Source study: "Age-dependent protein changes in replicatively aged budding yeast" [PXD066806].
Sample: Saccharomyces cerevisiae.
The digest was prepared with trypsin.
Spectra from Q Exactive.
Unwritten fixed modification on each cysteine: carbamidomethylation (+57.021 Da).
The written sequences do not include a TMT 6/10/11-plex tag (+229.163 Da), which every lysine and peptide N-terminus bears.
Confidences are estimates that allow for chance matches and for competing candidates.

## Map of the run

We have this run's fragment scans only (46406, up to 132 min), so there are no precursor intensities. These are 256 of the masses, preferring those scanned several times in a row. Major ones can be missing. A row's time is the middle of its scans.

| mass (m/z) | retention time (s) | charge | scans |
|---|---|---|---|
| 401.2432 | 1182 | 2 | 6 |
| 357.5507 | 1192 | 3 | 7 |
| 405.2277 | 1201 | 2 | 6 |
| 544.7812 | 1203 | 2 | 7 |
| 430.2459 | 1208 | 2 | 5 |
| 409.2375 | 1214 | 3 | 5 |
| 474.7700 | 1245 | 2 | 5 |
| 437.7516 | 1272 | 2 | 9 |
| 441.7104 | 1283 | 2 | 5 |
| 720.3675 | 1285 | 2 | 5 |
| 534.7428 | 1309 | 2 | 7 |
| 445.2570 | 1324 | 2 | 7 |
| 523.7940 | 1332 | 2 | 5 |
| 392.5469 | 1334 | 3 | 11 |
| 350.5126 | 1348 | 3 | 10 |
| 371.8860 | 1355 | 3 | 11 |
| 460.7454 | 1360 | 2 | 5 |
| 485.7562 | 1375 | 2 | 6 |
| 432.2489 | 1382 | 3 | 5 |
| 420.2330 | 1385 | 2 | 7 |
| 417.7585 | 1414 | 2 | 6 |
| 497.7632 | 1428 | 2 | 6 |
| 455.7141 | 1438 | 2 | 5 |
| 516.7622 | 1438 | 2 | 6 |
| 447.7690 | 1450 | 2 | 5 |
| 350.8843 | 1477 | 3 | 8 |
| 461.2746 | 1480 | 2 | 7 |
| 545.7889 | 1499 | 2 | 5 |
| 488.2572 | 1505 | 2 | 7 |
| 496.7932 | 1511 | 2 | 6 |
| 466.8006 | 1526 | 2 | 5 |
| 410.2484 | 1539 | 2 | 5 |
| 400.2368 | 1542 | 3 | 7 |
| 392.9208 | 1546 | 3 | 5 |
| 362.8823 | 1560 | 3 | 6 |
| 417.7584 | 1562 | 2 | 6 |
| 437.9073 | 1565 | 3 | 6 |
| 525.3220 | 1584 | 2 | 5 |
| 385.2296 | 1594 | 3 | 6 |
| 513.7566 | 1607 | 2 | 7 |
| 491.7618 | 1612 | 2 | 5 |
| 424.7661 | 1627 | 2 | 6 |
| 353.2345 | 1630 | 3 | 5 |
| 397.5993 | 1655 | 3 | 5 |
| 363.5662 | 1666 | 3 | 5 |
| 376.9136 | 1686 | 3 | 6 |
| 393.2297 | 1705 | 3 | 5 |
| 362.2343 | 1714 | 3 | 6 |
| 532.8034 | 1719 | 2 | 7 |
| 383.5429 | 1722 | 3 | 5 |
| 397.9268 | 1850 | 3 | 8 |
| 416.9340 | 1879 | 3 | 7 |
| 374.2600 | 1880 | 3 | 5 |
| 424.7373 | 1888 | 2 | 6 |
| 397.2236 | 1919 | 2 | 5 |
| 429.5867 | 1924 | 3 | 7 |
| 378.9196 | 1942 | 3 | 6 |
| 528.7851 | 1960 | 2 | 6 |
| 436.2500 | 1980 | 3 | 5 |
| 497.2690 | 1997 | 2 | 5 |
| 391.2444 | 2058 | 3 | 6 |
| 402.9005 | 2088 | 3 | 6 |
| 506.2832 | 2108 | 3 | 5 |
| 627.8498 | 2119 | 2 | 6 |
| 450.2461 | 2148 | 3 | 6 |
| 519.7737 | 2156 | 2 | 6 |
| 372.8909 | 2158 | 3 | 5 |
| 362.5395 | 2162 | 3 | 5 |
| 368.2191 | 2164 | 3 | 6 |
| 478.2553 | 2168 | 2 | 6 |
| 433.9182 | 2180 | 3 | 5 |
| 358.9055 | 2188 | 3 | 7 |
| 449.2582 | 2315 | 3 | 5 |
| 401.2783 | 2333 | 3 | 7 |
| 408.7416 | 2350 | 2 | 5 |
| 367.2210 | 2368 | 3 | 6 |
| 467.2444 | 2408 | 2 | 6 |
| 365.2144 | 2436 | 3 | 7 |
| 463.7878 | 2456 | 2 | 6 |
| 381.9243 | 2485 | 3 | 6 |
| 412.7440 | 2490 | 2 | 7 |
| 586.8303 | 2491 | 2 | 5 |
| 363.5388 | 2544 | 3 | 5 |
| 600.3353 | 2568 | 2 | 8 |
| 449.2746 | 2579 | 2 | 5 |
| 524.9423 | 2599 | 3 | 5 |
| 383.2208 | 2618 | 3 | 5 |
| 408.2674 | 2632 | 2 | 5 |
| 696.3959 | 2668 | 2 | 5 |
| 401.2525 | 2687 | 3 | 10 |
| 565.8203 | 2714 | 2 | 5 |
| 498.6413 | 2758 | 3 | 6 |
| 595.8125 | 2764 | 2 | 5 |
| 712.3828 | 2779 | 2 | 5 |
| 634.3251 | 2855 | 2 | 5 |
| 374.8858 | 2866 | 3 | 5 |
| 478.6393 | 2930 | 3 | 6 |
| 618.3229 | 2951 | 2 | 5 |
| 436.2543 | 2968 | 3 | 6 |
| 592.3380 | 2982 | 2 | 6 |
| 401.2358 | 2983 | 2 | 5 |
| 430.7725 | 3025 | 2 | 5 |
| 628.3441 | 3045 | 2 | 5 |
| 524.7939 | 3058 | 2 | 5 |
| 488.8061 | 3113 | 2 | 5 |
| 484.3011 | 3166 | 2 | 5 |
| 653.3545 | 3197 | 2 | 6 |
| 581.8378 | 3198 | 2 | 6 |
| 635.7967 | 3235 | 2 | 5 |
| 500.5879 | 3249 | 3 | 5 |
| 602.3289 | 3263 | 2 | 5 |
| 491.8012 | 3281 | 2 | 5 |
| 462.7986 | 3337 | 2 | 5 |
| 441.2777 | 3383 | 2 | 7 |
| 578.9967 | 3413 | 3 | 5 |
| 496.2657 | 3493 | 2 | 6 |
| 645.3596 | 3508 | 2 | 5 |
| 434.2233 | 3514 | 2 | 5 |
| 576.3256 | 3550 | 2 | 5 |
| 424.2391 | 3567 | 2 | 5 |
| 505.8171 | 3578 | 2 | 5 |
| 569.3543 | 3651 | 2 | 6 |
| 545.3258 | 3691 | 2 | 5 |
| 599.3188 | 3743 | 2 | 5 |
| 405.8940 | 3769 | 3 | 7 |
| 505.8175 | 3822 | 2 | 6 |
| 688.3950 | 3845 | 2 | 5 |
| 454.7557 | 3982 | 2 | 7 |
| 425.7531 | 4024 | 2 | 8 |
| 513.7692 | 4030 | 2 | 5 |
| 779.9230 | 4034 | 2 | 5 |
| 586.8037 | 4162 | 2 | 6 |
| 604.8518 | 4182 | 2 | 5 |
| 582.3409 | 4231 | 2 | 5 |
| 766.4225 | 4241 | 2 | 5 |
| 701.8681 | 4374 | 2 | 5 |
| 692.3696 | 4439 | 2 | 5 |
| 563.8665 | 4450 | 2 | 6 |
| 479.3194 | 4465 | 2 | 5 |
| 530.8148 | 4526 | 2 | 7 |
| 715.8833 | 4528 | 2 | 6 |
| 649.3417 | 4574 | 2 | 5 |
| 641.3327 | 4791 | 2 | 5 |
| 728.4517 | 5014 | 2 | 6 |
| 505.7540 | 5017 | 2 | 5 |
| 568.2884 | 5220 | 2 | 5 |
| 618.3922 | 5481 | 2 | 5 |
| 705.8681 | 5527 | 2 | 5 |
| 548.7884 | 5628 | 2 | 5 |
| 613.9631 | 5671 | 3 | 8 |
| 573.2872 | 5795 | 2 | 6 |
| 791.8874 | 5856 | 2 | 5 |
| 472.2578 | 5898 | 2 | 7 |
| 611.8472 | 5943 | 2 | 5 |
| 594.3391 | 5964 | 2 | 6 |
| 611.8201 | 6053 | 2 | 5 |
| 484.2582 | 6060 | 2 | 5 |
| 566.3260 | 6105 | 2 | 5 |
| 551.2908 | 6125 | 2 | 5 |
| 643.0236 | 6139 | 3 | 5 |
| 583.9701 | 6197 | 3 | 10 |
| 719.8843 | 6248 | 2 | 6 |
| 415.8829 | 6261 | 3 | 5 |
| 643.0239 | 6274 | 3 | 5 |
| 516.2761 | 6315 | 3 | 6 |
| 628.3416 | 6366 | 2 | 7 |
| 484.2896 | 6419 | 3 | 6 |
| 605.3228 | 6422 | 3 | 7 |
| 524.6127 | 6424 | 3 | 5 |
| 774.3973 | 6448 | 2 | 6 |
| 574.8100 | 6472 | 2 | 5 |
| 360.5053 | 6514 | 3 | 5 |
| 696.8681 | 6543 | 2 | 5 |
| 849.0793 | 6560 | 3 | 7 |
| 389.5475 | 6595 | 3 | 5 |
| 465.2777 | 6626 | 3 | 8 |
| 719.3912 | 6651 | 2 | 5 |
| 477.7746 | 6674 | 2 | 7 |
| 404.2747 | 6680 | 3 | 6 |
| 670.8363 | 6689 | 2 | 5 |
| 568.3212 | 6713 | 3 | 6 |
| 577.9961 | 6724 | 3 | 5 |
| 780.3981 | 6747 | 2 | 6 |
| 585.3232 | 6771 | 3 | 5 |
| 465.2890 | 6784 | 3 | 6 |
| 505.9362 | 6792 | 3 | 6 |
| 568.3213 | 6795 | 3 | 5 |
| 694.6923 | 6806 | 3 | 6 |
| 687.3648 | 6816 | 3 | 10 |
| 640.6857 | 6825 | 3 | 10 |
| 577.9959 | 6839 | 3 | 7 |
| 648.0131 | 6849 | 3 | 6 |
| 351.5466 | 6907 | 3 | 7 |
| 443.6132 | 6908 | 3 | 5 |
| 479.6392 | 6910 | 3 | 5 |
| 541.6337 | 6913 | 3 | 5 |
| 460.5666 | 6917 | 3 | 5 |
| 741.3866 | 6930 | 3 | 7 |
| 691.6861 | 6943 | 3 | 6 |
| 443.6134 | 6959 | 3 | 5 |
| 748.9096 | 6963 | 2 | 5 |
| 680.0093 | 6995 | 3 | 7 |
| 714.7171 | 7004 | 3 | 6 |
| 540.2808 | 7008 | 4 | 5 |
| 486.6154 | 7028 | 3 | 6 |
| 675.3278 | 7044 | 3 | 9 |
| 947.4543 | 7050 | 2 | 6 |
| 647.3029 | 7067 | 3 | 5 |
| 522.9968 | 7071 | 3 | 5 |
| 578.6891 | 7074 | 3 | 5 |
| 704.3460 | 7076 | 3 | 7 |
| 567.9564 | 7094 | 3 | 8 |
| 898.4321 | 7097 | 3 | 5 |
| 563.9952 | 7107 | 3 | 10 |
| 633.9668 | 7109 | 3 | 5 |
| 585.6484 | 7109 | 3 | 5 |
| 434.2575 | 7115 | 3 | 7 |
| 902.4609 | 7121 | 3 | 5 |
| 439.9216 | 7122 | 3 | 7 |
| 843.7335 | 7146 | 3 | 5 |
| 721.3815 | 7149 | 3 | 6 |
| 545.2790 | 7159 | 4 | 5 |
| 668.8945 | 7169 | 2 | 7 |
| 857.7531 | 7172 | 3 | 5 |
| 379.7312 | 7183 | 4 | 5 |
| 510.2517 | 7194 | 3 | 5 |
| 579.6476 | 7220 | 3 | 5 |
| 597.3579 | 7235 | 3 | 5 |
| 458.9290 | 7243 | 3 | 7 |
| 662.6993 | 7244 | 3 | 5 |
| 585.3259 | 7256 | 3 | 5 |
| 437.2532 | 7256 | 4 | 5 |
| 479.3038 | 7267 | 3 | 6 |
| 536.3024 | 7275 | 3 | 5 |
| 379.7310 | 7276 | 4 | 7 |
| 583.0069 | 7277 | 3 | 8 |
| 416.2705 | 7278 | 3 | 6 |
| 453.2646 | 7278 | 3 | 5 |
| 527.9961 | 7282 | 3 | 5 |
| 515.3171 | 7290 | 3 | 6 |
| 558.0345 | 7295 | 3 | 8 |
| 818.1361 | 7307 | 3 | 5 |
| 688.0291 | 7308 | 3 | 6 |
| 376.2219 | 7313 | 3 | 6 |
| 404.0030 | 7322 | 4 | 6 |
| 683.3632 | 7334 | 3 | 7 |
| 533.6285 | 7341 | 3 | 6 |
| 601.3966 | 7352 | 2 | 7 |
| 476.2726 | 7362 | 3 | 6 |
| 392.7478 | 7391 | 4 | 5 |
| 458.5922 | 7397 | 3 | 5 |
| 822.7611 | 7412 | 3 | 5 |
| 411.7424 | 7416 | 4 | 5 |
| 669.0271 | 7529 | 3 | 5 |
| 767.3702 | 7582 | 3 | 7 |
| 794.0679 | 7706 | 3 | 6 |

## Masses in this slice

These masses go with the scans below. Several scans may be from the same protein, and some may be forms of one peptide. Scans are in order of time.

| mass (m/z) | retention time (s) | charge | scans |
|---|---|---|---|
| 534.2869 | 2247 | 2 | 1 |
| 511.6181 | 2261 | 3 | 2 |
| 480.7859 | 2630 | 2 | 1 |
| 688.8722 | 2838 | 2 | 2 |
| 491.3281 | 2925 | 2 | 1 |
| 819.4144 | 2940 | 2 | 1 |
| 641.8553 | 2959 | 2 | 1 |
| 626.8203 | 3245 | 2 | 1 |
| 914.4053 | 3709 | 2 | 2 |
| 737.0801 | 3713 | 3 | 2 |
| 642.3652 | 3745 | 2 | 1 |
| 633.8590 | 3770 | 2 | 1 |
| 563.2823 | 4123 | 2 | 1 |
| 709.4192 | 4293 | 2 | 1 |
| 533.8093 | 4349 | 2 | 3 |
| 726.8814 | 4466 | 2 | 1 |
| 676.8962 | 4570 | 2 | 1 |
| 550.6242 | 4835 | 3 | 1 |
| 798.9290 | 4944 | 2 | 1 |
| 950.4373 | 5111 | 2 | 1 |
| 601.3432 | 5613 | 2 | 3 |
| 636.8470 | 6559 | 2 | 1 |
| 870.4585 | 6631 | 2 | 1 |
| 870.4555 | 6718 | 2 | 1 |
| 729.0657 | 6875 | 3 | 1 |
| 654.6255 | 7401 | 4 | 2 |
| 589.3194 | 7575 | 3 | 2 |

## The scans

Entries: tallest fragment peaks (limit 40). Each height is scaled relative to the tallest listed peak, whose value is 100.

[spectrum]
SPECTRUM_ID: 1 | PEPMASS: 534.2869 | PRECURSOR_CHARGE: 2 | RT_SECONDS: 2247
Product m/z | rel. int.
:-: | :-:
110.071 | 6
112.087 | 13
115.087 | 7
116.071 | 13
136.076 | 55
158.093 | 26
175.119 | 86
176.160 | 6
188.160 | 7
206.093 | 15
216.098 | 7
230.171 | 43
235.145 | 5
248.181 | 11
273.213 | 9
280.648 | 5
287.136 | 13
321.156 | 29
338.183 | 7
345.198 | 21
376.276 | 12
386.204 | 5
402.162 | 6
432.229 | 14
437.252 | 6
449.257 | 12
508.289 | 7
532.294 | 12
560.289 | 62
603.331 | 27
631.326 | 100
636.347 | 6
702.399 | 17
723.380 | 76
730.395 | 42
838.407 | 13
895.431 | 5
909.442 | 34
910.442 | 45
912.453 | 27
Assignments: R-17 immonium at 112.087, Y immonium at 136.076, y1-17 at 158.093, y1 at 175.119, internal SQ at 216.098, intact tag at 230.171, internal SQA at 287.136, y2-17 at 321.156, y2 at 338.183, b1 at 345.198, internal SQAV at 386.204, b2 at 432.229, y3 at 437.252, y4 at 508.289, a3 at 532.294, b3 at 560.289, a4 at 603.331, b4 at 631.326, y5 at 636.347, a5 at 702.399, y6 at 723.380, b5 at 730.395
What it could be:
  DSQAVYR (secure)
Protein: Large ribosomal subunit protein mL44 (MRPL3, P36516)

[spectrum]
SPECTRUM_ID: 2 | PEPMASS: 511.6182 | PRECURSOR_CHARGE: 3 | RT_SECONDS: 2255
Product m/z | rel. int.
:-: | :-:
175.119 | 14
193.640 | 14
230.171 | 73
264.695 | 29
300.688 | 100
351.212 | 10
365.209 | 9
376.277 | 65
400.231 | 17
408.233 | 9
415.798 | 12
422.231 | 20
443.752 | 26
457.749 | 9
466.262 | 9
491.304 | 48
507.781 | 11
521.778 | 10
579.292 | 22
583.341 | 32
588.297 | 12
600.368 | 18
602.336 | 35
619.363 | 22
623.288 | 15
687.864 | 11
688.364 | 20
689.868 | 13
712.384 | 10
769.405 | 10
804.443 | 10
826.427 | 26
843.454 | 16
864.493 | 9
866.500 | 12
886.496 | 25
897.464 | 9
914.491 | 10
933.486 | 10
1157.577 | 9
Assignments: b1^2+ at 193.640, intact tag at 230.171, b3^2+ at 300.688, b4^2+ at 365.209, y1 at 376.277, b6^2+ at 422.231, b7^2+ at 457.749, y2 at 491.304, b8^2+ at 521.778, b9^2+ at 579.292, b3-17 at 583.341, b3 at 600.368, y3-17 at 602.336, y3 at 619.363, b4-17 at 712.384, b5-17 at 769.405, y6 at 804.443, b6-17 at 826.427, b6 at 843.454, a7 at 886.496, b7-17 at 897.464, b7 at 914.491, y7 at 933.486, b9 at 1157.577
What it could be:
  RVDEGGAQDK (secure)
Protein: ATP-dependent molecular chaperone HSC82 (HSC82, P15108) (or a close relative)

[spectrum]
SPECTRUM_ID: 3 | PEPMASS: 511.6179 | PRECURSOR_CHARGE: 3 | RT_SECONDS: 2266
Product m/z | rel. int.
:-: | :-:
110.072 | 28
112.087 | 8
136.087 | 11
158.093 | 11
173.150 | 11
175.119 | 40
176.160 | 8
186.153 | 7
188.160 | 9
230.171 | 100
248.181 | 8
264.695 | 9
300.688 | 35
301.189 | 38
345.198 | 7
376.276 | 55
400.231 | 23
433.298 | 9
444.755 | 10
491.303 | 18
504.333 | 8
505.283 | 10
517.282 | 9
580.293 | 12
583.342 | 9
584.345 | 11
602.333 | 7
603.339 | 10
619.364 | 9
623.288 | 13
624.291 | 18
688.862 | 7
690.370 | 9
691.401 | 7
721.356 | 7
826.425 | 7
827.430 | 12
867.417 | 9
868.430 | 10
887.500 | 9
Same precursor as scan 2 and at about the same time. Shared peaks include scan 2's b3^2+, y1, y2 and y3.
Assignments: R-17 immonium at 112.087, intact tag at 230.171, b3^2+ at 300.688, y1 at 376.276, y2 at 491.303, b3-17 at 583.342, y3-17 at 602.333, y3 at 619.364, b6-17 at 826.425
What it could be:
  RVDEGGAQDK (probable)
Protein: ATP-dependent molecular chaperone HSC82 (HSC82, P15108) (or a close relative)

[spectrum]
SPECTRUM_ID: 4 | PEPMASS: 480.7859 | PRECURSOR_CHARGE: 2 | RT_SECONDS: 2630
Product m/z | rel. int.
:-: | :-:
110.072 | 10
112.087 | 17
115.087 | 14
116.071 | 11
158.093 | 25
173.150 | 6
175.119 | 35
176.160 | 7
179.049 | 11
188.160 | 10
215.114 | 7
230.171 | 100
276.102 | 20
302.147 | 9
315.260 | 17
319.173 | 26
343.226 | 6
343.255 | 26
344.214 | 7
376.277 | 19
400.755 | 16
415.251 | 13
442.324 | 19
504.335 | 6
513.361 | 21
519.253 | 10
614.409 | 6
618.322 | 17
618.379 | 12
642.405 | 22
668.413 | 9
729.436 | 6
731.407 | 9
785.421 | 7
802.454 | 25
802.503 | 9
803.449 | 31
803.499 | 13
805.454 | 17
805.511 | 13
Assignments: R-17 immonium at 112.087, y1-17 at 158.093, y1 at 175.119, y2-17 at 215.114, intact tag at 230.171, y3-17 at 302.147, a1 at 315.260, y3 at 319.173, b1 at 343.255, b2 at 442.324, b3 at 513.361, y5 at 519.253, a4 at 614.409, y6 at 618.322, b4 at 642.405, b5 at 729.436
What it could be:
  LVAESGR (probable)
Protein: Large ribosomal subunit protein mL44 (MRPL3, P36516)

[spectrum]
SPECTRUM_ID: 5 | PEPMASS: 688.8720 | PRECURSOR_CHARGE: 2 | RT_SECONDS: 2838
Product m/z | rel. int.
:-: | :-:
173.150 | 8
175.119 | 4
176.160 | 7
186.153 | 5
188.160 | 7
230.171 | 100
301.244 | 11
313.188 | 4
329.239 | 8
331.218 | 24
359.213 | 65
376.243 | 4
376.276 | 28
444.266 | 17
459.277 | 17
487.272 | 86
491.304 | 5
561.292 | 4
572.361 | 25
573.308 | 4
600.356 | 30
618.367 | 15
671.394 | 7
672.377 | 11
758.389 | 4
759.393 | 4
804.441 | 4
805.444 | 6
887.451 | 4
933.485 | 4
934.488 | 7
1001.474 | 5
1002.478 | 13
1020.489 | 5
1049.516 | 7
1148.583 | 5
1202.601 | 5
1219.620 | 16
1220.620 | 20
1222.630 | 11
Relative to scan 2, the neutral mass is about 156.10 Da lighter. Recurring here: that scan's y1, y2, y6 and y7. Moved by the same mass: scan 2's b3 to 444.266 (b2 here), b7 to 758.389 (b6 here), b9 to 1001.474 (b8 here).
Assignments: intact tag at 230.171, a1 at 301.244, b1 at 329.239, y1 at 376.276, b2 at 444.266, y2 at 491.304, b3 at 573.308, b6 at 758.389, y6 at 804.441, y7 at 933.485, b8 at 1001.474
What it could be:
  VDEGGAQDK (secure)
Protein: ATP-dependent molecular chaperone HSC82 (HSC82, P15108) (or a close relative)

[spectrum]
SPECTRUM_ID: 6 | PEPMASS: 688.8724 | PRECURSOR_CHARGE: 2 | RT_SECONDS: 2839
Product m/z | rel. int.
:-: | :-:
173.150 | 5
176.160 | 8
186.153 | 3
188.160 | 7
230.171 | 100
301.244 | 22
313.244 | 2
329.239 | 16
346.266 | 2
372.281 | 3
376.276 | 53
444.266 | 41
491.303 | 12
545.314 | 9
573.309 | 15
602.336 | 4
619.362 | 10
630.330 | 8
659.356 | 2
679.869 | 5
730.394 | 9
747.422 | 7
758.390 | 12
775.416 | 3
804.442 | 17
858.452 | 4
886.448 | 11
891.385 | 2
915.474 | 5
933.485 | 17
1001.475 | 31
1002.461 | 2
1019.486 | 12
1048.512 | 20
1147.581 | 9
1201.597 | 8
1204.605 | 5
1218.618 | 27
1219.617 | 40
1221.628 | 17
The same precursor as scan 5 and at about the same time. Recurring here: scan 5's b2, b3, b6, b8, y1, y2, y6 and y7.
Assignments: intact tag at 230.171, a1 at 301.244, b1 at 329.239, y1 at 376.276, b2 at 444.266, y2 at 491.303, a3 at 545.314, b3 at 573.309, y3-17 at 602.336, y3 at 619.362, b4 at 630.330, prec-18^2+ at 679.869, y5-17 at 730.394, y5 at 747.422, b6 at 758.390, y6 at 804.442, a7 at 858.452, b7 at 886.448, y7-18 at 915.474, y7 at 933.485, b8 at 1001.475, y8 at 1048.512
What it could be:
  VDEGGAQDK (secure)
Protein: ATP-dependent molecular chaperone HSC82 (HSC82, P15108) (or a close relative)

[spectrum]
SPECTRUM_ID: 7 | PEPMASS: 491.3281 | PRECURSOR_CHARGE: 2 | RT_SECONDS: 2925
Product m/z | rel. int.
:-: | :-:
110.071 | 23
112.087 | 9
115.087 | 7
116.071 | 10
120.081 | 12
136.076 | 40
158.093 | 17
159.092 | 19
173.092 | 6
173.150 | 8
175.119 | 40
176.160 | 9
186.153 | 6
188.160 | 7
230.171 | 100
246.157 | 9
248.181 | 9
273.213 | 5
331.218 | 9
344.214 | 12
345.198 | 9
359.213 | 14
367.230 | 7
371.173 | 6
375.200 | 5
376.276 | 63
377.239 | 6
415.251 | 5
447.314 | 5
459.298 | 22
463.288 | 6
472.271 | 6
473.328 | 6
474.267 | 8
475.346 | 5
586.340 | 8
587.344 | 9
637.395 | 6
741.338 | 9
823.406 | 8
Assignments: nothing assigned
What it could be: no peptide assigned

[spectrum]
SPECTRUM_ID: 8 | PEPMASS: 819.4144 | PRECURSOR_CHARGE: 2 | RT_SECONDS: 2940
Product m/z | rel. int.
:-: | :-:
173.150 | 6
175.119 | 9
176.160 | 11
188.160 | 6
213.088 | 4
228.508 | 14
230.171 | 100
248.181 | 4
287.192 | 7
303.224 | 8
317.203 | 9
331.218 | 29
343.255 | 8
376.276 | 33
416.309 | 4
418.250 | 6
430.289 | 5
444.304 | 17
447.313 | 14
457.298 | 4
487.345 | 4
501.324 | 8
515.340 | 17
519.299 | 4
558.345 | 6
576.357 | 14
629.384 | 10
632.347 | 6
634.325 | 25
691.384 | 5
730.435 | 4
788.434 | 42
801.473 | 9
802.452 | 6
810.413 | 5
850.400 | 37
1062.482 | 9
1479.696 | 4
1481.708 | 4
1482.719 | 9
Assignments: internal DP at 213.088, intact tag at 230.171, a1 at 303.224, b1 at 331.218, y1 at 376.276, b2 at 418.250, y2-17 at 430.289, y2 at 447.313, b3 at 519.299, y3-18 at 558.345, y3 at 576.357, b4 at 634.325, y4 at 691.384, y5 at 788.434, prec-18^2+ at 810.413, b6 at 850.400, b8 at 1062.482
What it could be:
  TSTDTDPDEAK (secure)
Protein: Protein kinase C-like 1 (PKC1, P24583)

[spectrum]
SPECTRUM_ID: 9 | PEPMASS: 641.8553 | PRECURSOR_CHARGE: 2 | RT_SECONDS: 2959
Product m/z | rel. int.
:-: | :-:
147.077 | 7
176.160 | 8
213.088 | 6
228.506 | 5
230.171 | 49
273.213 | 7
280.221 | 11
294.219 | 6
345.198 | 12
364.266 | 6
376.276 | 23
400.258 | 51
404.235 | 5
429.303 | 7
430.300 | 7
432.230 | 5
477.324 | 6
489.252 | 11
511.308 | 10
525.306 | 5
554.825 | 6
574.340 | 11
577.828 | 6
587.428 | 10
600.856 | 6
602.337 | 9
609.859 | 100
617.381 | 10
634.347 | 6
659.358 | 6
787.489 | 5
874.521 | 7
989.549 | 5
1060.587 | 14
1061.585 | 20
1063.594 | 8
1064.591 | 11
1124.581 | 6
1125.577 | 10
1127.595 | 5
Assignments: intact tag at 230.171, b1 at 345.198, y1 at 376.276, a2 at 404.235, b2 at 432.230, y2 at 477.324, b3 at 489.252, a4 at 574.340, b4 at 602.337, prec-64^2+ at 609.859, y4-64 at 617.381, b5 at 659.358, y6-64 at 787.489, y7-64 at 874.521
What it could be:
  DSGIGM(+15.99)TK (secure)
Protein: ATP-dependent molecular chaperone HSC82 (HSC82, P15108) (or a close relative)

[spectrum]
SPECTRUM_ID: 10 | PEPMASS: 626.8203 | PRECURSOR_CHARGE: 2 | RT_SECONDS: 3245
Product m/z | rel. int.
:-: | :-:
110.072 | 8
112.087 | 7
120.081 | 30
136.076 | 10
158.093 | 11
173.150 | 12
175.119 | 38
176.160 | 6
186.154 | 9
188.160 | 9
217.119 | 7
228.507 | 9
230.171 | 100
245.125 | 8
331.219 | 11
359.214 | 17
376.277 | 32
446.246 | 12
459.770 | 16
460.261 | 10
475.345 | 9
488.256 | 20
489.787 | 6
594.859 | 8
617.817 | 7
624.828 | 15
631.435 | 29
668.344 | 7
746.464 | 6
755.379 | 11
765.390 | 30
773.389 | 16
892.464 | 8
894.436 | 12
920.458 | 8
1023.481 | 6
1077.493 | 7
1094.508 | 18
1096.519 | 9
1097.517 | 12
Assignments: R-17 immonium at 112.087, F immonium at 120.081, y1-17 at 158.093, y1 at 175.119, intact tag at 230.171, y2-17 at 245.125, a1 at 331.219, b1 at 359.214, a2 at 460.261, b2 at 488.256, prec-18^2+ at 617.817, y6 at 668.344, b5-18 at 755.379, y7 at 765.390, b5 at 773.389, a6 at 892.464, y8 at 894.436, b6 at 920.458
What it could be:
  EEPTSFASR (secure)
Protein: ATP-dependent molecular chaperone HSC82 (HSC82, P15108)

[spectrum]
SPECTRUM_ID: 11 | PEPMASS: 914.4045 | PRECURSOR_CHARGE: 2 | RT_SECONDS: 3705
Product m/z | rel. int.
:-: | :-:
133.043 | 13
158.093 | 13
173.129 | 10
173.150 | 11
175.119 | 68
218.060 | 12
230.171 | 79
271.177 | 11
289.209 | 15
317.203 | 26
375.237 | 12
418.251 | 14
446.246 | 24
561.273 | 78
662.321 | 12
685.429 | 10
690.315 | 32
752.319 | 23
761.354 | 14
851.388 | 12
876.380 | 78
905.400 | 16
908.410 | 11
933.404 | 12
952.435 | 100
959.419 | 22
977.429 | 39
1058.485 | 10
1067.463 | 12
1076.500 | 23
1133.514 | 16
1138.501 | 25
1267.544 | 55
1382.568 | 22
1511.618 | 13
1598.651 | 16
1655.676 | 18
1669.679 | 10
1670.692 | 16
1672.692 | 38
Assignments: C(cam) immonium at 133.043, y1-17 at 158.093, y1 at 175.119, internal GC at 218.060, intact tag at 230.171, y2-17 at 271.177, a1 at 289.209, b1 at 317.203, y3 at 375.237, a2 at 418.251, b2 at 446.246, b3 at 561.273, a4 at 662.321, b4 at 690.315, y6 at 752.319, b5 at 761.354, y7 at 851.388, b6 at 876.380, prec-18^2+ at 905.400, y8 at 952.435, b7-18 at 959.419, b7 at 977.429, b8-18 at 1058.485, y9 at 1067.463, b8 at 1076.500, b9 at 1133.514, y10 at 1138.501, y11 at 1267.544, y12 at 1382.568, y13 at 1511.618
What it could be:
  SEDEADTVGCCSLR (secure)
Protein: DNA topoisomerase 1 (TOP1, P04786)

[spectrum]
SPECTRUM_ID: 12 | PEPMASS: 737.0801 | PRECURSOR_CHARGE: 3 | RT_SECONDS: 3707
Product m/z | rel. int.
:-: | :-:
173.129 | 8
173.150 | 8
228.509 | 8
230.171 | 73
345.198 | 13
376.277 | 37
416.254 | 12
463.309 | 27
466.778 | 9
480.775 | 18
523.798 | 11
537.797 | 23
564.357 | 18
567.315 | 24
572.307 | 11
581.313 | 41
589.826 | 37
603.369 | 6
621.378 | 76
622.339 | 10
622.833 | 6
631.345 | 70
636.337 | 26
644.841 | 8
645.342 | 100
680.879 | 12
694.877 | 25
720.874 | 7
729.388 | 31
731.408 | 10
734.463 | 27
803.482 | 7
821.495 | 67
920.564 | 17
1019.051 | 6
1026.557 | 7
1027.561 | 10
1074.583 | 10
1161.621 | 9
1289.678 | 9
Assignments: intact tag at 230.171, b1 at 345.198, y1 at 376.277, b3^2+ at 416.254, y2 at 463.309, b4^2+ at 480.775, b5^2+ at 537.797, y3 at 564.357, b6-18^2+ at 572.307, b6^2+ at 581.313, y4-18 at 603.369, y4 at 621.378, b7-18^2+ at 636.337, b7^2+ at 645.342, b8^2+ at 694.877, b9-18^2+ at 729.388, prec-17^3+ at 731.408, y5 at 734.463, y6-18 at 803.482, y6 at 821.495, y7 at 920.564, b5 at 1074.583, b6 at 1161.621, b7 at 1289.678
What it could be:
  DKEENSQVSLGTSK (secure)
Protein: DNA topoisomerase 1 (TOP1, P04786)

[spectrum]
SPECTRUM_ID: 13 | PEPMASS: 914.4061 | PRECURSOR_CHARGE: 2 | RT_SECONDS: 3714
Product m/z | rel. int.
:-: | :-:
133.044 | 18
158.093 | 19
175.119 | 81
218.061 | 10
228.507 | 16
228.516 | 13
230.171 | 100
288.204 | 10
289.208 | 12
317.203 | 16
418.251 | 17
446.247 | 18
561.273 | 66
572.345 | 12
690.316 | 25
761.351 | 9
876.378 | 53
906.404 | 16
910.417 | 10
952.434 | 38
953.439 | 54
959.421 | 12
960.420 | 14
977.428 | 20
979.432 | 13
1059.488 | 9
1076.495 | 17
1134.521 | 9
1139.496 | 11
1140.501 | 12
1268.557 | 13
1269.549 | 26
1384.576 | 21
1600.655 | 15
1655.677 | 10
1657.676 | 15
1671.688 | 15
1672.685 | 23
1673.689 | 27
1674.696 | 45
The same precursor as scan 11 and at about the same time. The peaks in common include that scan's b3, b4, b5, b6, b7, b8, y1 and y8.
Assignments: C(cam) immonium at 133.044, y1-17 at 158.093, y1 at 175.119, internal GC at 218.061, intact tag at 230.171, y2 at 288.204, a1 at 289.208, b1 at 317.203, a2 at 418.251, b2 at 446.247, b3 at 561.273, b4 at 690.316, b5 at 761.351, b6 at 876.378, y8 at 952.434, b7-18 at 959.421, b7-18 iso1 at 960.420, b7 at 977.428, b8 at 1076.495
What it could be:
  SEDEADTVGCCSLR (secure)
Protein: DNA topoisomerase 1 (TOP1, P04786)

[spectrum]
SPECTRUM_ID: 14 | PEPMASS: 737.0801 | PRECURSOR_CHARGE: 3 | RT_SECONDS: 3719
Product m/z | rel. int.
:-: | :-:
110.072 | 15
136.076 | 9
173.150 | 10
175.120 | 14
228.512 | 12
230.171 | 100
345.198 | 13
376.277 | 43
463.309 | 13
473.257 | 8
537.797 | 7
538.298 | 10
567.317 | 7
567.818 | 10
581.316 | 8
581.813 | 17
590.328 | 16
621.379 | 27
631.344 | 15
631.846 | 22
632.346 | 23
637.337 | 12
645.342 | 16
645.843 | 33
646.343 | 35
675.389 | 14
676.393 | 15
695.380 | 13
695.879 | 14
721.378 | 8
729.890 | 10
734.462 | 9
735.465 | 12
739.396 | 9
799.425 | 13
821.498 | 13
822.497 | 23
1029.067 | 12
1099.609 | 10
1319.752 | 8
Same precursor as scan 12 and at about the same time. The peaks in common include scan 12's b5^2+, b6^2+, b7^2+, y1, y2, y4, y5 and y6.
Assignments: intact tag at 230.171, b1 at 345.198, y1 at 376.277, y2 at 463.309, b5^2+ at 537.797, b6^2+ at 581.316, y4 at 621.379, b7^2+ at 645.342, y5 at 734.462, y6 at 821.498
What it could be:
  DKEENSQVSLGTSK (secure)
Protein: DNA topoisomerase 1 (TOP1, P04786)

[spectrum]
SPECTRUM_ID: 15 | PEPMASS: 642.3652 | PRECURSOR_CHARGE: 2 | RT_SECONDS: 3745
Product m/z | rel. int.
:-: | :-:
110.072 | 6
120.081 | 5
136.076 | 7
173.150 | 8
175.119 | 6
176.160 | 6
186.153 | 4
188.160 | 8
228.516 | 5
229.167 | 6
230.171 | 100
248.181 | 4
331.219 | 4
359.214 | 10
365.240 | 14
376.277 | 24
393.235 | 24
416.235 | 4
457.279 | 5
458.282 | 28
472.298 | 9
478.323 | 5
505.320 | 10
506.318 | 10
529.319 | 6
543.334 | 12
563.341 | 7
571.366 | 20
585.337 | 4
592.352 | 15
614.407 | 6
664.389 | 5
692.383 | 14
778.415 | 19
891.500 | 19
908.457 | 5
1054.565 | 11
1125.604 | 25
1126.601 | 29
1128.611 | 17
Assignments: Y immonium at 136.076, intact tag at 230.171, a1 at 365.240, y1 at 376.277, b1 at 393.235, a2 at 478.323, y2 at 505.320, b2 at 506.318, b3 at 563.341, y3 at 592.352, a4 at 664.389, b4 at 692.383, y5 at 778.415, y6 at 891.500, b6 at 908.457
What it could be:
  YLGESEK (secure)
Protein: Protein SAP1 (SAP1, P39955) (or a close relative)

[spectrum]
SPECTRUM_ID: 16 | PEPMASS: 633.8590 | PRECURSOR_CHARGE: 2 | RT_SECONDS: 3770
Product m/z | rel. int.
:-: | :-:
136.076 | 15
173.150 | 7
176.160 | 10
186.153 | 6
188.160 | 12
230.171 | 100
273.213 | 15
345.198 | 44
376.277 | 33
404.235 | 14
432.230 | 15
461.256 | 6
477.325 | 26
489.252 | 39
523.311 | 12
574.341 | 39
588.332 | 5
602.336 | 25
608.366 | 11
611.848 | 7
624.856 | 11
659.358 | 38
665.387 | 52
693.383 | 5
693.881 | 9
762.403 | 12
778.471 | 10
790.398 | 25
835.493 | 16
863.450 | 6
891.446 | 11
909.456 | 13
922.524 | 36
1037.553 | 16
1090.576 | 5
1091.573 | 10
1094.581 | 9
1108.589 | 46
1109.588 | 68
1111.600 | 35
Against scan 9, this peptide measures about 15.99 Da lighter. Shared peaks include that scan's b1, b2, b3, b4, b5, y1 and y2.
Assignments: intact tag at 230.171, b1 at 345.198, y1 at 376.277, a2 at 404.235, b2 at 432.230, a3 at 461.256, y2 at 477.325, b3 at 489.252, a4 at 574.341, b4 at 602.336, y3 at 608.366, prec-18^2+ at 624.856, b5 at 659.358, y4 at 665.387, a6 at 762.403, y5 at 778.471, b6 at 790.398, y6 at 835.493, a7 at 863.450, b7 at 891.446, y7 at 922.524
What it could be:
  DSGIGMTK (secure)
Protein: ATP-dependent molecular chaperone HSC82 (HSC82, P15108) (or a close relative)

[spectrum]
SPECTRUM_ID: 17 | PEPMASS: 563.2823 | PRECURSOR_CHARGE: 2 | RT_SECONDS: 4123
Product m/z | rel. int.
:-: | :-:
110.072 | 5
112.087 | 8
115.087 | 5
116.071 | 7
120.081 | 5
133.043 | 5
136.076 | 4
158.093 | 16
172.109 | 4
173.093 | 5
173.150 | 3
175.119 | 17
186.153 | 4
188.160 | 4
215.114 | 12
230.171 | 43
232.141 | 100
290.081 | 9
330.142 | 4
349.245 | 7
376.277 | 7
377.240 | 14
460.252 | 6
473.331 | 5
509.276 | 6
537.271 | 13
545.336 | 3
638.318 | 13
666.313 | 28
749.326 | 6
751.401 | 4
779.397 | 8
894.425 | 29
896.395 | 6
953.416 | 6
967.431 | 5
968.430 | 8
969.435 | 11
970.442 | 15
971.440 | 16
Assignments: R-17 immonium at 112.087, F immonium at 120.081, C(cam) immonium at 133.043, y1-17 at 158.093, y1 at 175.119, y2-17 at 215.114, intact tag at 230.171, y2 at 232.141, internal CE at 290.081, y3-17 at 330.142, a1 at 349.245, b1 at 377.240, y4 at 460.252, a2 at 509.276, b2 at 537.271, a3 at 638.318, b3 at 666.313, y6 at 749.326, a4 at 751.401, b4 at 779.397, b5 at 894.425
What it could be:
  FCELDGR (secure)
Protein: DNA topoisomerase 1 (TOP1, P04786)

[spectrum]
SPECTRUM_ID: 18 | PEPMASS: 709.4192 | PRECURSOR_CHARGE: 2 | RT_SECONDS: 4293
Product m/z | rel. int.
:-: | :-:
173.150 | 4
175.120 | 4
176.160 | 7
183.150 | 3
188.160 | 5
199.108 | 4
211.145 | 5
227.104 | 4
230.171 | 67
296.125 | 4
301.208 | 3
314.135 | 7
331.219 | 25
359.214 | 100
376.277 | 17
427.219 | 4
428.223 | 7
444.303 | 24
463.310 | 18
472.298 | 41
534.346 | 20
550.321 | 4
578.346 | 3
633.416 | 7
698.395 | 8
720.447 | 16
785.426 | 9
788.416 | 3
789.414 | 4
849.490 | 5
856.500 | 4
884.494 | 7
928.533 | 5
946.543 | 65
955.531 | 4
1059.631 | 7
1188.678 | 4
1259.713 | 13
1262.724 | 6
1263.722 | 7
Assignments: internal IP-28 at 183.150, internal PE-28 at 199.108, internal IP at 211.145, internal PE at 227.104, intact tag at 230.171, internal PES-18 at 296.125, internal PES at 314.135, a1 at 331.219, b1 at 359.214, y1 at 376.277, internal IPES at 427.219, a2 at 444.303, y2 at 463.310, b2 at 472.298, y3 at 534.346, y4 at 633.416, b4 at 698.395, y5 at 720.447, b5 at 785.426, y6 at 849.490, a6 at 856.500, b6 at 884.494, y7-18 at 928.533, y7 at 946.543, b7 at 955.531, y8 at 1059.631
What it could be:
  EIPESVASK (secure)
Protein: Large ribosomal subunit protein mL44 (MRPL3, P36516)

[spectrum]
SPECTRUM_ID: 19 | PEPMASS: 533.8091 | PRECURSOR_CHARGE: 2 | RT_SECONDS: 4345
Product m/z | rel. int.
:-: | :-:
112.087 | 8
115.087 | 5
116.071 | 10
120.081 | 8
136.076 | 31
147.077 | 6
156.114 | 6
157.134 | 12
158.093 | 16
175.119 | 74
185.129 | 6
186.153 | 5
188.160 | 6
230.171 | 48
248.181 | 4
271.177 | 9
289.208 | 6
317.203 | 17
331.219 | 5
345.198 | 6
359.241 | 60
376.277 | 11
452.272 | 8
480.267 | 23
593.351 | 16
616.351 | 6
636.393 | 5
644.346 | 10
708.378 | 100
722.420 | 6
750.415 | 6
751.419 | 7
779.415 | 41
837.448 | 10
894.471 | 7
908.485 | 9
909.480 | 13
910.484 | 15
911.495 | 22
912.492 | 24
Assignments: R-17 immonium at 112.087, Y immonium at 136.076, internal AI-28 at 157.134, y1-17 at 158.093, y1 at 175.119, internal AI at 185.129, intact tag at 230.171, y2-17 at 271.177, a1 at 289.208, b1 at 317.203, y3 at 359.241, a2 at 452.272, b2 at 480.267, b3 at 593.351, b4 at 708.378, y6 at 750.415, a5 at 751.419, b5 at 779.415
What it could be:
  SYIDAIR (favoured)
Protein: DNA topoisomerase 1 (TOP1, P04786), if the peptide is right

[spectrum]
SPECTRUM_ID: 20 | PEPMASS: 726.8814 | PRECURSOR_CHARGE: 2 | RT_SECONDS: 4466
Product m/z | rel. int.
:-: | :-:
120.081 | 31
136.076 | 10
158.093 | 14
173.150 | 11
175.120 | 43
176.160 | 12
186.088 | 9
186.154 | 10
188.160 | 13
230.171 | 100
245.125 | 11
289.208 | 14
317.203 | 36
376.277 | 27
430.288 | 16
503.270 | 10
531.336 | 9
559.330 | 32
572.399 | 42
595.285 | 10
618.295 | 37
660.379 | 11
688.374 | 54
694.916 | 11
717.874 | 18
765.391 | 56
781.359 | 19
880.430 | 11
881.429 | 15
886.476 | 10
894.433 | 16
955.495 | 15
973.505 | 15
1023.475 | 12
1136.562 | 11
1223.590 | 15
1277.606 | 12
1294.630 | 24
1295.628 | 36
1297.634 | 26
Relative to scan 10, this peptide measures about 200.12 Da heavier. Recurring here: scan 10's y1, y7 and y8. Shifted by that mass: that scan's b1 to 559.330 (b3 here), b2 to 688.374 (b4 here), b5 to 973.505 (b7 here).
Assignments: F immonium at 120.081, y1-17 at 158.093, y1 at 175.120, intact tag at 230.171, y2-17 at 245.125, a1 at 289.208, b1 at 317.203, b2 at 430.288, a3 at 531.336, b3 at 559.330, a4 at 660.379, b4 at 688.374, prec-18^2+ at 717.874, y7 at 765.391, b6 at 886.476, y8 at 894.433, b7-18 at 955.495, b7 at 973.505, y9 at 1023.475, y10 at 1136.562
What it could be:
  SLEEPTSFASR (secure)
Protein: ATP-dependent molecular chaperone HSC82 (HSC82, P15108)

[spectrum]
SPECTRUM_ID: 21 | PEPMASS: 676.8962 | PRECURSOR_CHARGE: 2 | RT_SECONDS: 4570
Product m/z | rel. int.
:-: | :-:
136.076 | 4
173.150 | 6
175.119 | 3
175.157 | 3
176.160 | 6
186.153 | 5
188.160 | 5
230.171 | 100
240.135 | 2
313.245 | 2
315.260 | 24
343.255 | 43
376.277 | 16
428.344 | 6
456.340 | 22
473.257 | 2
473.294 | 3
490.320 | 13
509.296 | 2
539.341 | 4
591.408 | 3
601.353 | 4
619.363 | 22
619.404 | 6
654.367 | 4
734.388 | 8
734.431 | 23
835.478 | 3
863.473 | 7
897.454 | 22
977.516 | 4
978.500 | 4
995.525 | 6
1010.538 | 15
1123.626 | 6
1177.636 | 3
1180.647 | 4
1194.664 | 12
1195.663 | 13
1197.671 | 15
Assignments: Y immonium at 136.076, intact tag at 230.171, a1 at 315.260, b1 at 343.255, y1 at 376.277, a2 at 428.344, b2 at 456.340, y2-17 at 473.294, y2 at 490.320, a3 at 591.408, y3-18 at 601.353, y3 at 619.363, b3 at 619.404, y4 at 734.388, b4 at 734.431, a5 at 835.478, b5 at 863.473, y5 at 897.454, b6 at 977.516, y6 at 1010.538
What it could be:
  LIYDENK (secure)
Protein: Transposon Ty2-LR2 Gag polyprotein (TY2A-LR2, P0C2J6) (or a close relative)

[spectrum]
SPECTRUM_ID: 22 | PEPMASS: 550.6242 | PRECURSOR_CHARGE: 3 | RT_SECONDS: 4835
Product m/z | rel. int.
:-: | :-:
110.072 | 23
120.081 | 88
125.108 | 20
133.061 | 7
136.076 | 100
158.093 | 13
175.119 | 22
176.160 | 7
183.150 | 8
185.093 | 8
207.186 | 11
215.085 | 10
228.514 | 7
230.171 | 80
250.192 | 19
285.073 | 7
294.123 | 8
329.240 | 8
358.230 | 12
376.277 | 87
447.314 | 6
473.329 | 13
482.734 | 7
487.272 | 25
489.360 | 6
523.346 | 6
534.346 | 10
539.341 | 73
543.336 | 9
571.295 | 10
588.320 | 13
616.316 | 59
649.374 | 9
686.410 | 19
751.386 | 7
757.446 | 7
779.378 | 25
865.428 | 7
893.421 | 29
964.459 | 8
Assignments: F immonium at 120.081, Y immonium at 136.076, intact tag at 230.171, b1 at 358.230, y1 at 376.277, b2 at 487.272, y2 at 539.341, a3 at 588.320, b3 at 616.316, y3 at 686.410, a4 at 751.386, y4 at 757.446, b4 at 779.378, a5 at 865.428, b5 at 893.421, b6 at 964.459
What it could be:
  QEEYNAFYK (secure)
Protein: ATP-dependent molecular chaperone HSC82 (HSC82, P15108) (or a close relative)

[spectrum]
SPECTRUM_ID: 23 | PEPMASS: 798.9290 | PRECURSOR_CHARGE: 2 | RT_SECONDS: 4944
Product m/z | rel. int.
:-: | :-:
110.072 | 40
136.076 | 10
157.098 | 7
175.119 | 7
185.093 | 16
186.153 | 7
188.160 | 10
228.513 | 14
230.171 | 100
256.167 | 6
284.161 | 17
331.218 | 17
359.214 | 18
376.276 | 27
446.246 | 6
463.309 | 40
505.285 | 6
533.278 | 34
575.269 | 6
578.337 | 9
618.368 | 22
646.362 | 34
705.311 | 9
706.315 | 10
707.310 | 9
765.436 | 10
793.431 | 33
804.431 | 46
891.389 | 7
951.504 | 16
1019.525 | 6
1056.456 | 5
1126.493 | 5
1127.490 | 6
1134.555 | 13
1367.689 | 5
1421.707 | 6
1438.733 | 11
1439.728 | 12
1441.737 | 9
Assignments: intact tag at 230.171, a1 at 331.218, b1 at 359.214, y1 at 376.276, b2 at 446.246, y2 at 463.309, a3 at 505.285, b3 at 533.278, y3 at 578.337, a4 at 618.368, b4 at 646.362, a5 at 765.436, b5 at 793.431, y5 at 804.431, y6 at 951.504, b7 at 1019.525, b8 at 1134.555
What it could be:
  ESSLFPEDSK (secure)
Protein: Autophagy-related protein 33 (ATG33, Q06485)

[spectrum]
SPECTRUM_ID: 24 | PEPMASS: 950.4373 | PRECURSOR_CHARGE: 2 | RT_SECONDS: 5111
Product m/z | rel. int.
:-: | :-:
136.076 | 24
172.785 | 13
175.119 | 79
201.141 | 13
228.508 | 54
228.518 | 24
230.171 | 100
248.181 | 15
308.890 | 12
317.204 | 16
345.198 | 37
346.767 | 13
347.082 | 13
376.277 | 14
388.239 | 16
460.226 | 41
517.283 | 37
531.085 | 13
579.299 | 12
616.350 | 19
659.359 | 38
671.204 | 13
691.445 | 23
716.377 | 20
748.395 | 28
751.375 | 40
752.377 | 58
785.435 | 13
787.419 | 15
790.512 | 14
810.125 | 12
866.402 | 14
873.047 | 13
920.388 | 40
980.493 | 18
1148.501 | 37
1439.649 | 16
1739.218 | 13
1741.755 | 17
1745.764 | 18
Assignments: nothing assigned
What it could be: unknown

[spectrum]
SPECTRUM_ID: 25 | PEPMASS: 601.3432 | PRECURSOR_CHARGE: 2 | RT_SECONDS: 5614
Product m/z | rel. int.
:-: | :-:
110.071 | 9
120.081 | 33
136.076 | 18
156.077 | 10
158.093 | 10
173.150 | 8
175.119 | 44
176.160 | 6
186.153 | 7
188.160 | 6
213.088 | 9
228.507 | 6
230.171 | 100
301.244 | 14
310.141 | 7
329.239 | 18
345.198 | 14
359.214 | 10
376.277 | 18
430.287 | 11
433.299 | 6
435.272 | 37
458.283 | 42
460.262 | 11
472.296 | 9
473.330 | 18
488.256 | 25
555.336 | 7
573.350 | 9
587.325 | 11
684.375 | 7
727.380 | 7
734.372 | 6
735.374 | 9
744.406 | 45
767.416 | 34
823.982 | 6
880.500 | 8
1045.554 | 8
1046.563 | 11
Assignments: F immonium at 120.081, y1-17 at 158.093, y1 at 175.119, internal PD at 213.088, intact tag at 230.171, a1 at 301.244, internal PPD at 310.141, b1 at 329.239, a2 at 430.287, y3 at 435.272, b2 at 458.283, b3 at 555.336, y6-17 at 727.380, y6 at 744.406, b5 at 767.416, b6 at 880.500
What it could be:
  VEPPDLFR (secure)
Protein: DNA topoisomerase 1 (TOP1, P04786)

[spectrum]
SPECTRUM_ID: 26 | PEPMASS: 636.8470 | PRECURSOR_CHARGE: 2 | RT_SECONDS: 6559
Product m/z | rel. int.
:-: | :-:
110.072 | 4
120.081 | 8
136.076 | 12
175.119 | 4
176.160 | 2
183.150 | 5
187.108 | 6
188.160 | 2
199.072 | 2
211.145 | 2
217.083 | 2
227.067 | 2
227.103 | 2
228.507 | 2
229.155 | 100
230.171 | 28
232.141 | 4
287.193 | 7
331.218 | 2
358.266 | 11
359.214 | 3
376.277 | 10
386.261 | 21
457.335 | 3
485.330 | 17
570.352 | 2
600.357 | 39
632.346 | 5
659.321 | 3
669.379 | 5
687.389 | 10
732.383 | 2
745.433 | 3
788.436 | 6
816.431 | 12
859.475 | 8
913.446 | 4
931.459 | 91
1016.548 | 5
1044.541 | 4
Assignments: internal SE-18 at 199.072, y2-18 at 211.145, internal SE at 217.083, y2 at 229.155, intact tag at 230.171, b1 at 287.193, a2 at 358.266, b2 at 386.261, a3 at 457.335, b3 at 485.330, b4 at 600.357, b5-18 at 669.379, b5 at 687.389, a6 at 788.436, b6 at 816.431, b7-18 at 913.446, b7 at 931.459, a8 at 1016.548, b8 at 1044.541
What it could be:
  GVVDSEDLPL (secure)
Protein: ATP-dependent molecular chaperone HSC82 (HSC82, P15108) (or a close relative)

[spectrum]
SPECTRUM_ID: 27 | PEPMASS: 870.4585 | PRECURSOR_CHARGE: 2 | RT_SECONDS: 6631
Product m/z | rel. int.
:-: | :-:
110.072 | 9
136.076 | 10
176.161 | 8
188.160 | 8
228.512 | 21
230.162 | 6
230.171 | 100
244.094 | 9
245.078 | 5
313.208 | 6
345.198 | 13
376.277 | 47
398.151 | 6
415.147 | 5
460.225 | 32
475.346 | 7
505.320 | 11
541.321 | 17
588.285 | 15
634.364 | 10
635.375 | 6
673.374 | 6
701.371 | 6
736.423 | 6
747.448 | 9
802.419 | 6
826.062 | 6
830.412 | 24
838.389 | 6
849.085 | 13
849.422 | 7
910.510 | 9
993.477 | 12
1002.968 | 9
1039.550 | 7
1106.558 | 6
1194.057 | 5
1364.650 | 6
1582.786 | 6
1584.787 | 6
Assignments: Y immonium at 136.076, intact tag at 230.171, internal DQ at 244.094, b1 at 345.198, y1 at 376.277, b2 at 460.225, y2 at 505.320, b3 at 588.285, y3 at 634.364, a4 at 673.374, b4 at 701.371, y4 at 747.448, a5 at 802.419, b5 at 830.412, y5 at 910.510, b6 at 993.477, y6 at 1039.550, b7 at 1106.558, b9 at 1364.650
What it could be:
  DDQLEYLEEK (secure)
Protein: ATP-dependent molecular chaperone HSC82 (HSC82, P15108) (or a close relative)

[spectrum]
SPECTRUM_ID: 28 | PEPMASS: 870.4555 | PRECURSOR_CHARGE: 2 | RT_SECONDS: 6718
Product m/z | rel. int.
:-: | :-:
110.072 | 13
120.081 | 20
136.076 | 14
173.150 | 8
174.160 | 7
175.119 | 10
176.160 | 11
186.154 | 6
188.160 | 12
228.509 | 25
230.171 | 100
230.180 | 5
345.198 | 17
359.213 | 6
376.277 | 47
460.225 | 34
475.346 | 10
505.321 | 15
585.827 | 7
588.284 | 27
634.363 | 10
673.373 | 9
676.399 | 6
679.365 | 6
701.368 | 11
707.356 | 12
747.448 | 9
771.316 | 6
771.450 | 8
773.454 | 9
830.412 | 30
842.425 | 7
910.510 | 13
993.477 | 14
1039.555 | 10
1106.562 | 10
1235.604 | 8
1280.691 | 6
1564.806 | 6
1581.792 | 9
The same precursor as scan 27. Recurring here: scan 27's b6, b7, y1, y2, y3, y4, y5 and y6.
Assignments: Y immonium at 136.076, intact tag at 230.171, b1 at 345.198, y1 at 376.277, b2 at 460.225, y2 at 505.321, b3 at 588.284, y3 at 634.363, a4 at 673.373, b4 at 701.368, y4 at 747.448, b5 at 830.412, y5 at 910.510, b6 at 993.477, y6 at 1039.555, b7 at 1106.562, b8 at 1235.604, y8 at 1280.691
What it could be:
  DDQLEYLEEK (secure)
Protein: ATP-dependent molecular chaperone HSC82 (HSC82, P15108) (or a close relative)

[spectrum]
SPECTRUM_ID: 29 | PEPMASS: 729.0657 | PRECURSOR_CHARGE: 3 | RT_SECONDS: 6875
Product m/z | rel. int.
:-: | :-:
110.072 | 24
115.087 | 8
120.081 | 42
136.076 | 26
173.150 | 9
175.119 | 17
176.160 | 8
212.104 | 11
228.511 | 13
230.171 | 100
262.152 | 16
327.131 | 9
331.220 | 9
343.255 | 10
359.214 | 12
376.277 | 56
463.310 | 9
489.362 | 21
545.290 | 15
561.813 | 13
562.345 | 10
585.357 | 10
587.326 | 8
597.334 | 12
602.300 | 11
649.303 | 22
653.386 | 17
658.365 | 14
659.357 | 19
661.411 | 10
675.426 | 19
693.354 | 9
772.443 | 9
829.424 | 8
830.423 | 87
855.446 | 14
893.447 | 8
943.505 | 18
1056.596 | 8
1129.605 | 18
Assignments: intact tag at 230.171, internal PND at 327.131, y1 at 376.277, y2 at 489.362, b3 at 545.290, y4 at 675.426, b6 at 830.423, b7 at 943.505, b8 at 1056.596, y8 at 1129.605
What it could be:
  NSNLGDIIPNDQGEIK (secure)
Protein: Transposon Ty2-LR2 Gag polyprotein (TY2A-LR2, P0C2J6) (or a close relative)

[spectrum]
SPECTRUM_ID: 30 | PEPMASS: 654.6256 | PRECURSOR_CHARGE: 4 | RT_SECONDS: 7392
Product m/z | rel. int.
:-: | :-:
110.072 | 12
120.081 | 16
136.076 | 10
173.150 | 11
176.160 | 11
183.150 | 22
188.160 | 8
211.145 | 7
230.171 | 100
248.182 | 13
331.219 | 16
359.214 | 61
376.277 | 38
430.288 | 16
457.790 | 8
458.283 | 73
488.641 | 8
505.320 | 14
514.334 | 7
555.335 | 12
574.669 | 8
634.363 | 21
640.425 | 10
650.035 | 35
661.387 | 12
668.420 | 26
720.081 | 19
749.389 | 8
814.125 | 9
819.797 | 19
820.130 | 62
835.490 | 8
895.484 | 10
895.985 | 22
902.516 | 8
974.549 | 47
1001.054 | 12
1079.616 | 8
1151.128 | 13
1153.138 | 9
Assignments: internal PI-28 at 183.150, internal PI at 211.145, intact tag at 230.171, a1 at 331.219, b1 at 359.214, y1 at 376.277, a2 at 430.288, b2 at 458.283, y6^3+ at 488.641, y2 at 505.320, b3 at 555.335, y8^3+ at 574.669, y3 at 634.363, a4 at 640.425, y10^3+ at 650.035, b11^3+ at 661.387, b4 at 668.420, y12^3+ at 720.081, y4 at 749.389, y10^2+ at 974.549, y12^2+ at 1079.616
What it could be:
  EVPIPEEEKKDEEK (secure)
Protein: ATP-dependent molecular chaperone HSC82 (HSC82, P15108) (or a close relative)

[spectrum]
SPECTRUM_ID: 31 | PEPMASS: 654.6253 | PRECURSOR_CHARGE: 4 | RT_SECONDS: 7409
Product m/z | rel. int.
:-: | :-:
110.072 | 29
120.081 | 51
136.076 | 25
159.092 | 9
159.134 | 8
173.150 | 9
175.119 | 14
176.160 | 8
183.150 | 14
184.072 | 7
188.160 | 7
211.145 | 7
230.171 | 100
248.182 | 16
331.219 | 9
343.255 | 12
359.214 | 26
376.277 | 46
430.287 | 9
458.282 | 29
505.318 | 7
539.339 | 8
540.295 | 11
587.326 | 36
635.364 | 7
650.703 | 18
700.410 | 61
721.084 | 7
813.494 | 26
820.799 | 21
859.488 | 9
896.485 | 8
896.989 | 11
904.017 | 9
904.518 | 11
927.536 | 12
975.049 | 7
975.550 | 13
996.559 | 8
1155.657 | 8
Same precursor as scan 30 and at about the same time. Recurring here: scan 30's b1, b2, y1 and y2.
Assignments: intact tag at 230.171, a1 at 331.219, b1 at 359.214, y1 at 376.277, a2 at 430.287, b2 at 458.282, y2 at 505.318
What it could be:
  EVPIPEEEKKDEEK (probable)
Protein: ATP-dependent molecular chaperone HSC82 (HSC82, P15108) (or a close relative)

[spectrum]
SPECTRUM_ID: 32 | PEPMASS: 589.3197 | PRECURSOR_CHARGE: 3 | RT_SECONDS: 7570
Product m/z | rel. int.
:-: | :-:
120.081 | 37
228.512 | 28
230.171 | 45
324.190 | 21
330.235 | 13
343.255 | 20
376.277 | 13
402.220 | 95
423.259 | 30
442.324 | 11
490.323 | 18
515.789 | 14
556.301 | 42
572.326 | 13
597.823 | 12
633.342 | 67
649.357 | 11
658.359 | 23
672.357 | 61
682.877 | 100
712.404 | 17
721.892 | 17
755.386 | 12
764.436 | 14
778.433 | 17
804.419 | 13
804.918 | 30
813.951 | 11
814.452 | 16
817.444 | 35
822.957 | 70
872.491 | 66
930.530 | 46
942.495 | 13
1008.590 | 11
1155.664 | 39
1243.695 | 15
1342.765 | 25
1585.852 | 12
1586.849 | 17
Assignments: nothing assigned
What it could be: unknown

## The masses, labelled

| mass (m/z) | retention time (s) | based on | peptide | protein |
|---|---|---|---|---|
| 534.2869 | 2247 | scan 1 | DSQAVYR | MRPL3 |
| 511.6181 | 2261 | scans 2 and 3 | RVDEGGAQDK | HSC82 (or a close relative) |
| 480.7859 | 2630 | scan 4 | LVAESGR | MRPL3 |
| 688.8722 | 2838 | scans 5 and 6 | VDEGGAQDK | HSC82 (or a close relative) |
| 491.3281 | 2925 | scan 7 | not assigned | - |
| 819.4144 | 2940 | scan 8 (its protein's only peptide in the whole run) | TSTDTDPDEAK | PKC1 (rests on one peptide) |
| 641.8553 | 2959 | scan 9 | DSGIGM(+15.99)TK | HSC82 (or a close relative) |
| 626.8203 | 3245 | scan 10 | EEPTSFASR | HSC82 |
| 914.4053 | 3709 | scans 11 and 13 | SEDEADTVGCCSLR | TOP1 |
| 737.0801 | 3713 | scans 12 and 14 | DKEENSQVSLGTSK | TOP1 |
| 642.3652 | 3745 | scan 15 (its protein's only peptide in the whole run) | YLGESEK | SAP1 (or a close relative) (rests on one peptide) |
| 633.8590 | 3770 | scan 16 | DSGIGMTK | HSC82 (or a close relative) |
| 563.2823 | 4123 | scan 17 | FCELDGR | TOP1 |
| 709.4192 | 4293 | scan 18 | EIPESVASK | MRPL3 |
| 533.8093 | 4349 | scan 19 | SYIDAIR (uncertain) | TOP1, if the peptide is right |
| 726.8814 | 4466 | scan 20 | SLEEPTSFASR | HSC82 |
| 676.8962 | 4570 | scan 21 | LIYDENK | TY2A-LR2 (or a close relative) |
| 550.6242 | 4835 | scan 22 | QEEYNAFYK | HSC82 (or a close relative) |
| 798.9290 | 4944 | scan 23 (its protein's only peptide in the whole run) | ESSLFPEDSK | ATG33 (rests on one peptide) |
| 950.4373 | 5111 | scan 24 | not assigned | - |
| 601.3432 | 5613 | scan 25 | VEPPDLFR | TOP1 |
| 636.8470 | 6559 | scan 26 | GVVDSEDLPL | HSC82 (or a close relative) |
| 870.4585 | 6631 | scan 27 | DDQLEYLEEK | HSC82 (or a close relative) |
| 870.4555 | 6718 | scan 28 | DDQLEYLEEK | HSC82 (or a close relative) |
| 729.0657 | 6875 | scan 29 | NSNLGDIIPNDQGEIK | TY2A-LR2 (or a close relative) |
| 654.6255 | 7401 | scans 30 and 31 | EVPIPEEEKKDEEK | HSC82 (or a close relative) |
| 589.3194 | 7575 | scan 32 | not assigned | - |

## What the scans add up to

- Scans 1, 4 and 18: 3 peptides of Large ribosomal subunit protein mL44 (MRPL3, P36516). These scans cover residues 86-94, 275-281 and 323-329 of its 390 residues.
- Scans 2, 3, 5, 6, 9, 10, 16, 20, 22, 26, 27, 28, 30 and 31: 9 peptides of ATP-dependent molecular chaperone HSC82 (HSC82, P15108). These scans cover residues 79-86, 179-188, 216-229, 282-290, 363-372, 624-633 and 653-663 of its 705 residues. 7 of the peptides could also come from a close relative.
- Scans 11, 12, 13, 14, 17 and 25: 4 peptides of DNA topoisomerase 1 (TOP1, P04786). These scans cover residues 272-278, 287-294, 426-439 and 711-724 of its 769 residues. Scan 19 may belong here too.
- Scans 21 and 29: 2 peptides of Transposon Ty2-LR2 Gag polyprotein (TY2A-LR2, P0C2J6). These scans cover residues 190-205 and 341-347 of its 438 residues. Each could also come from a close relative.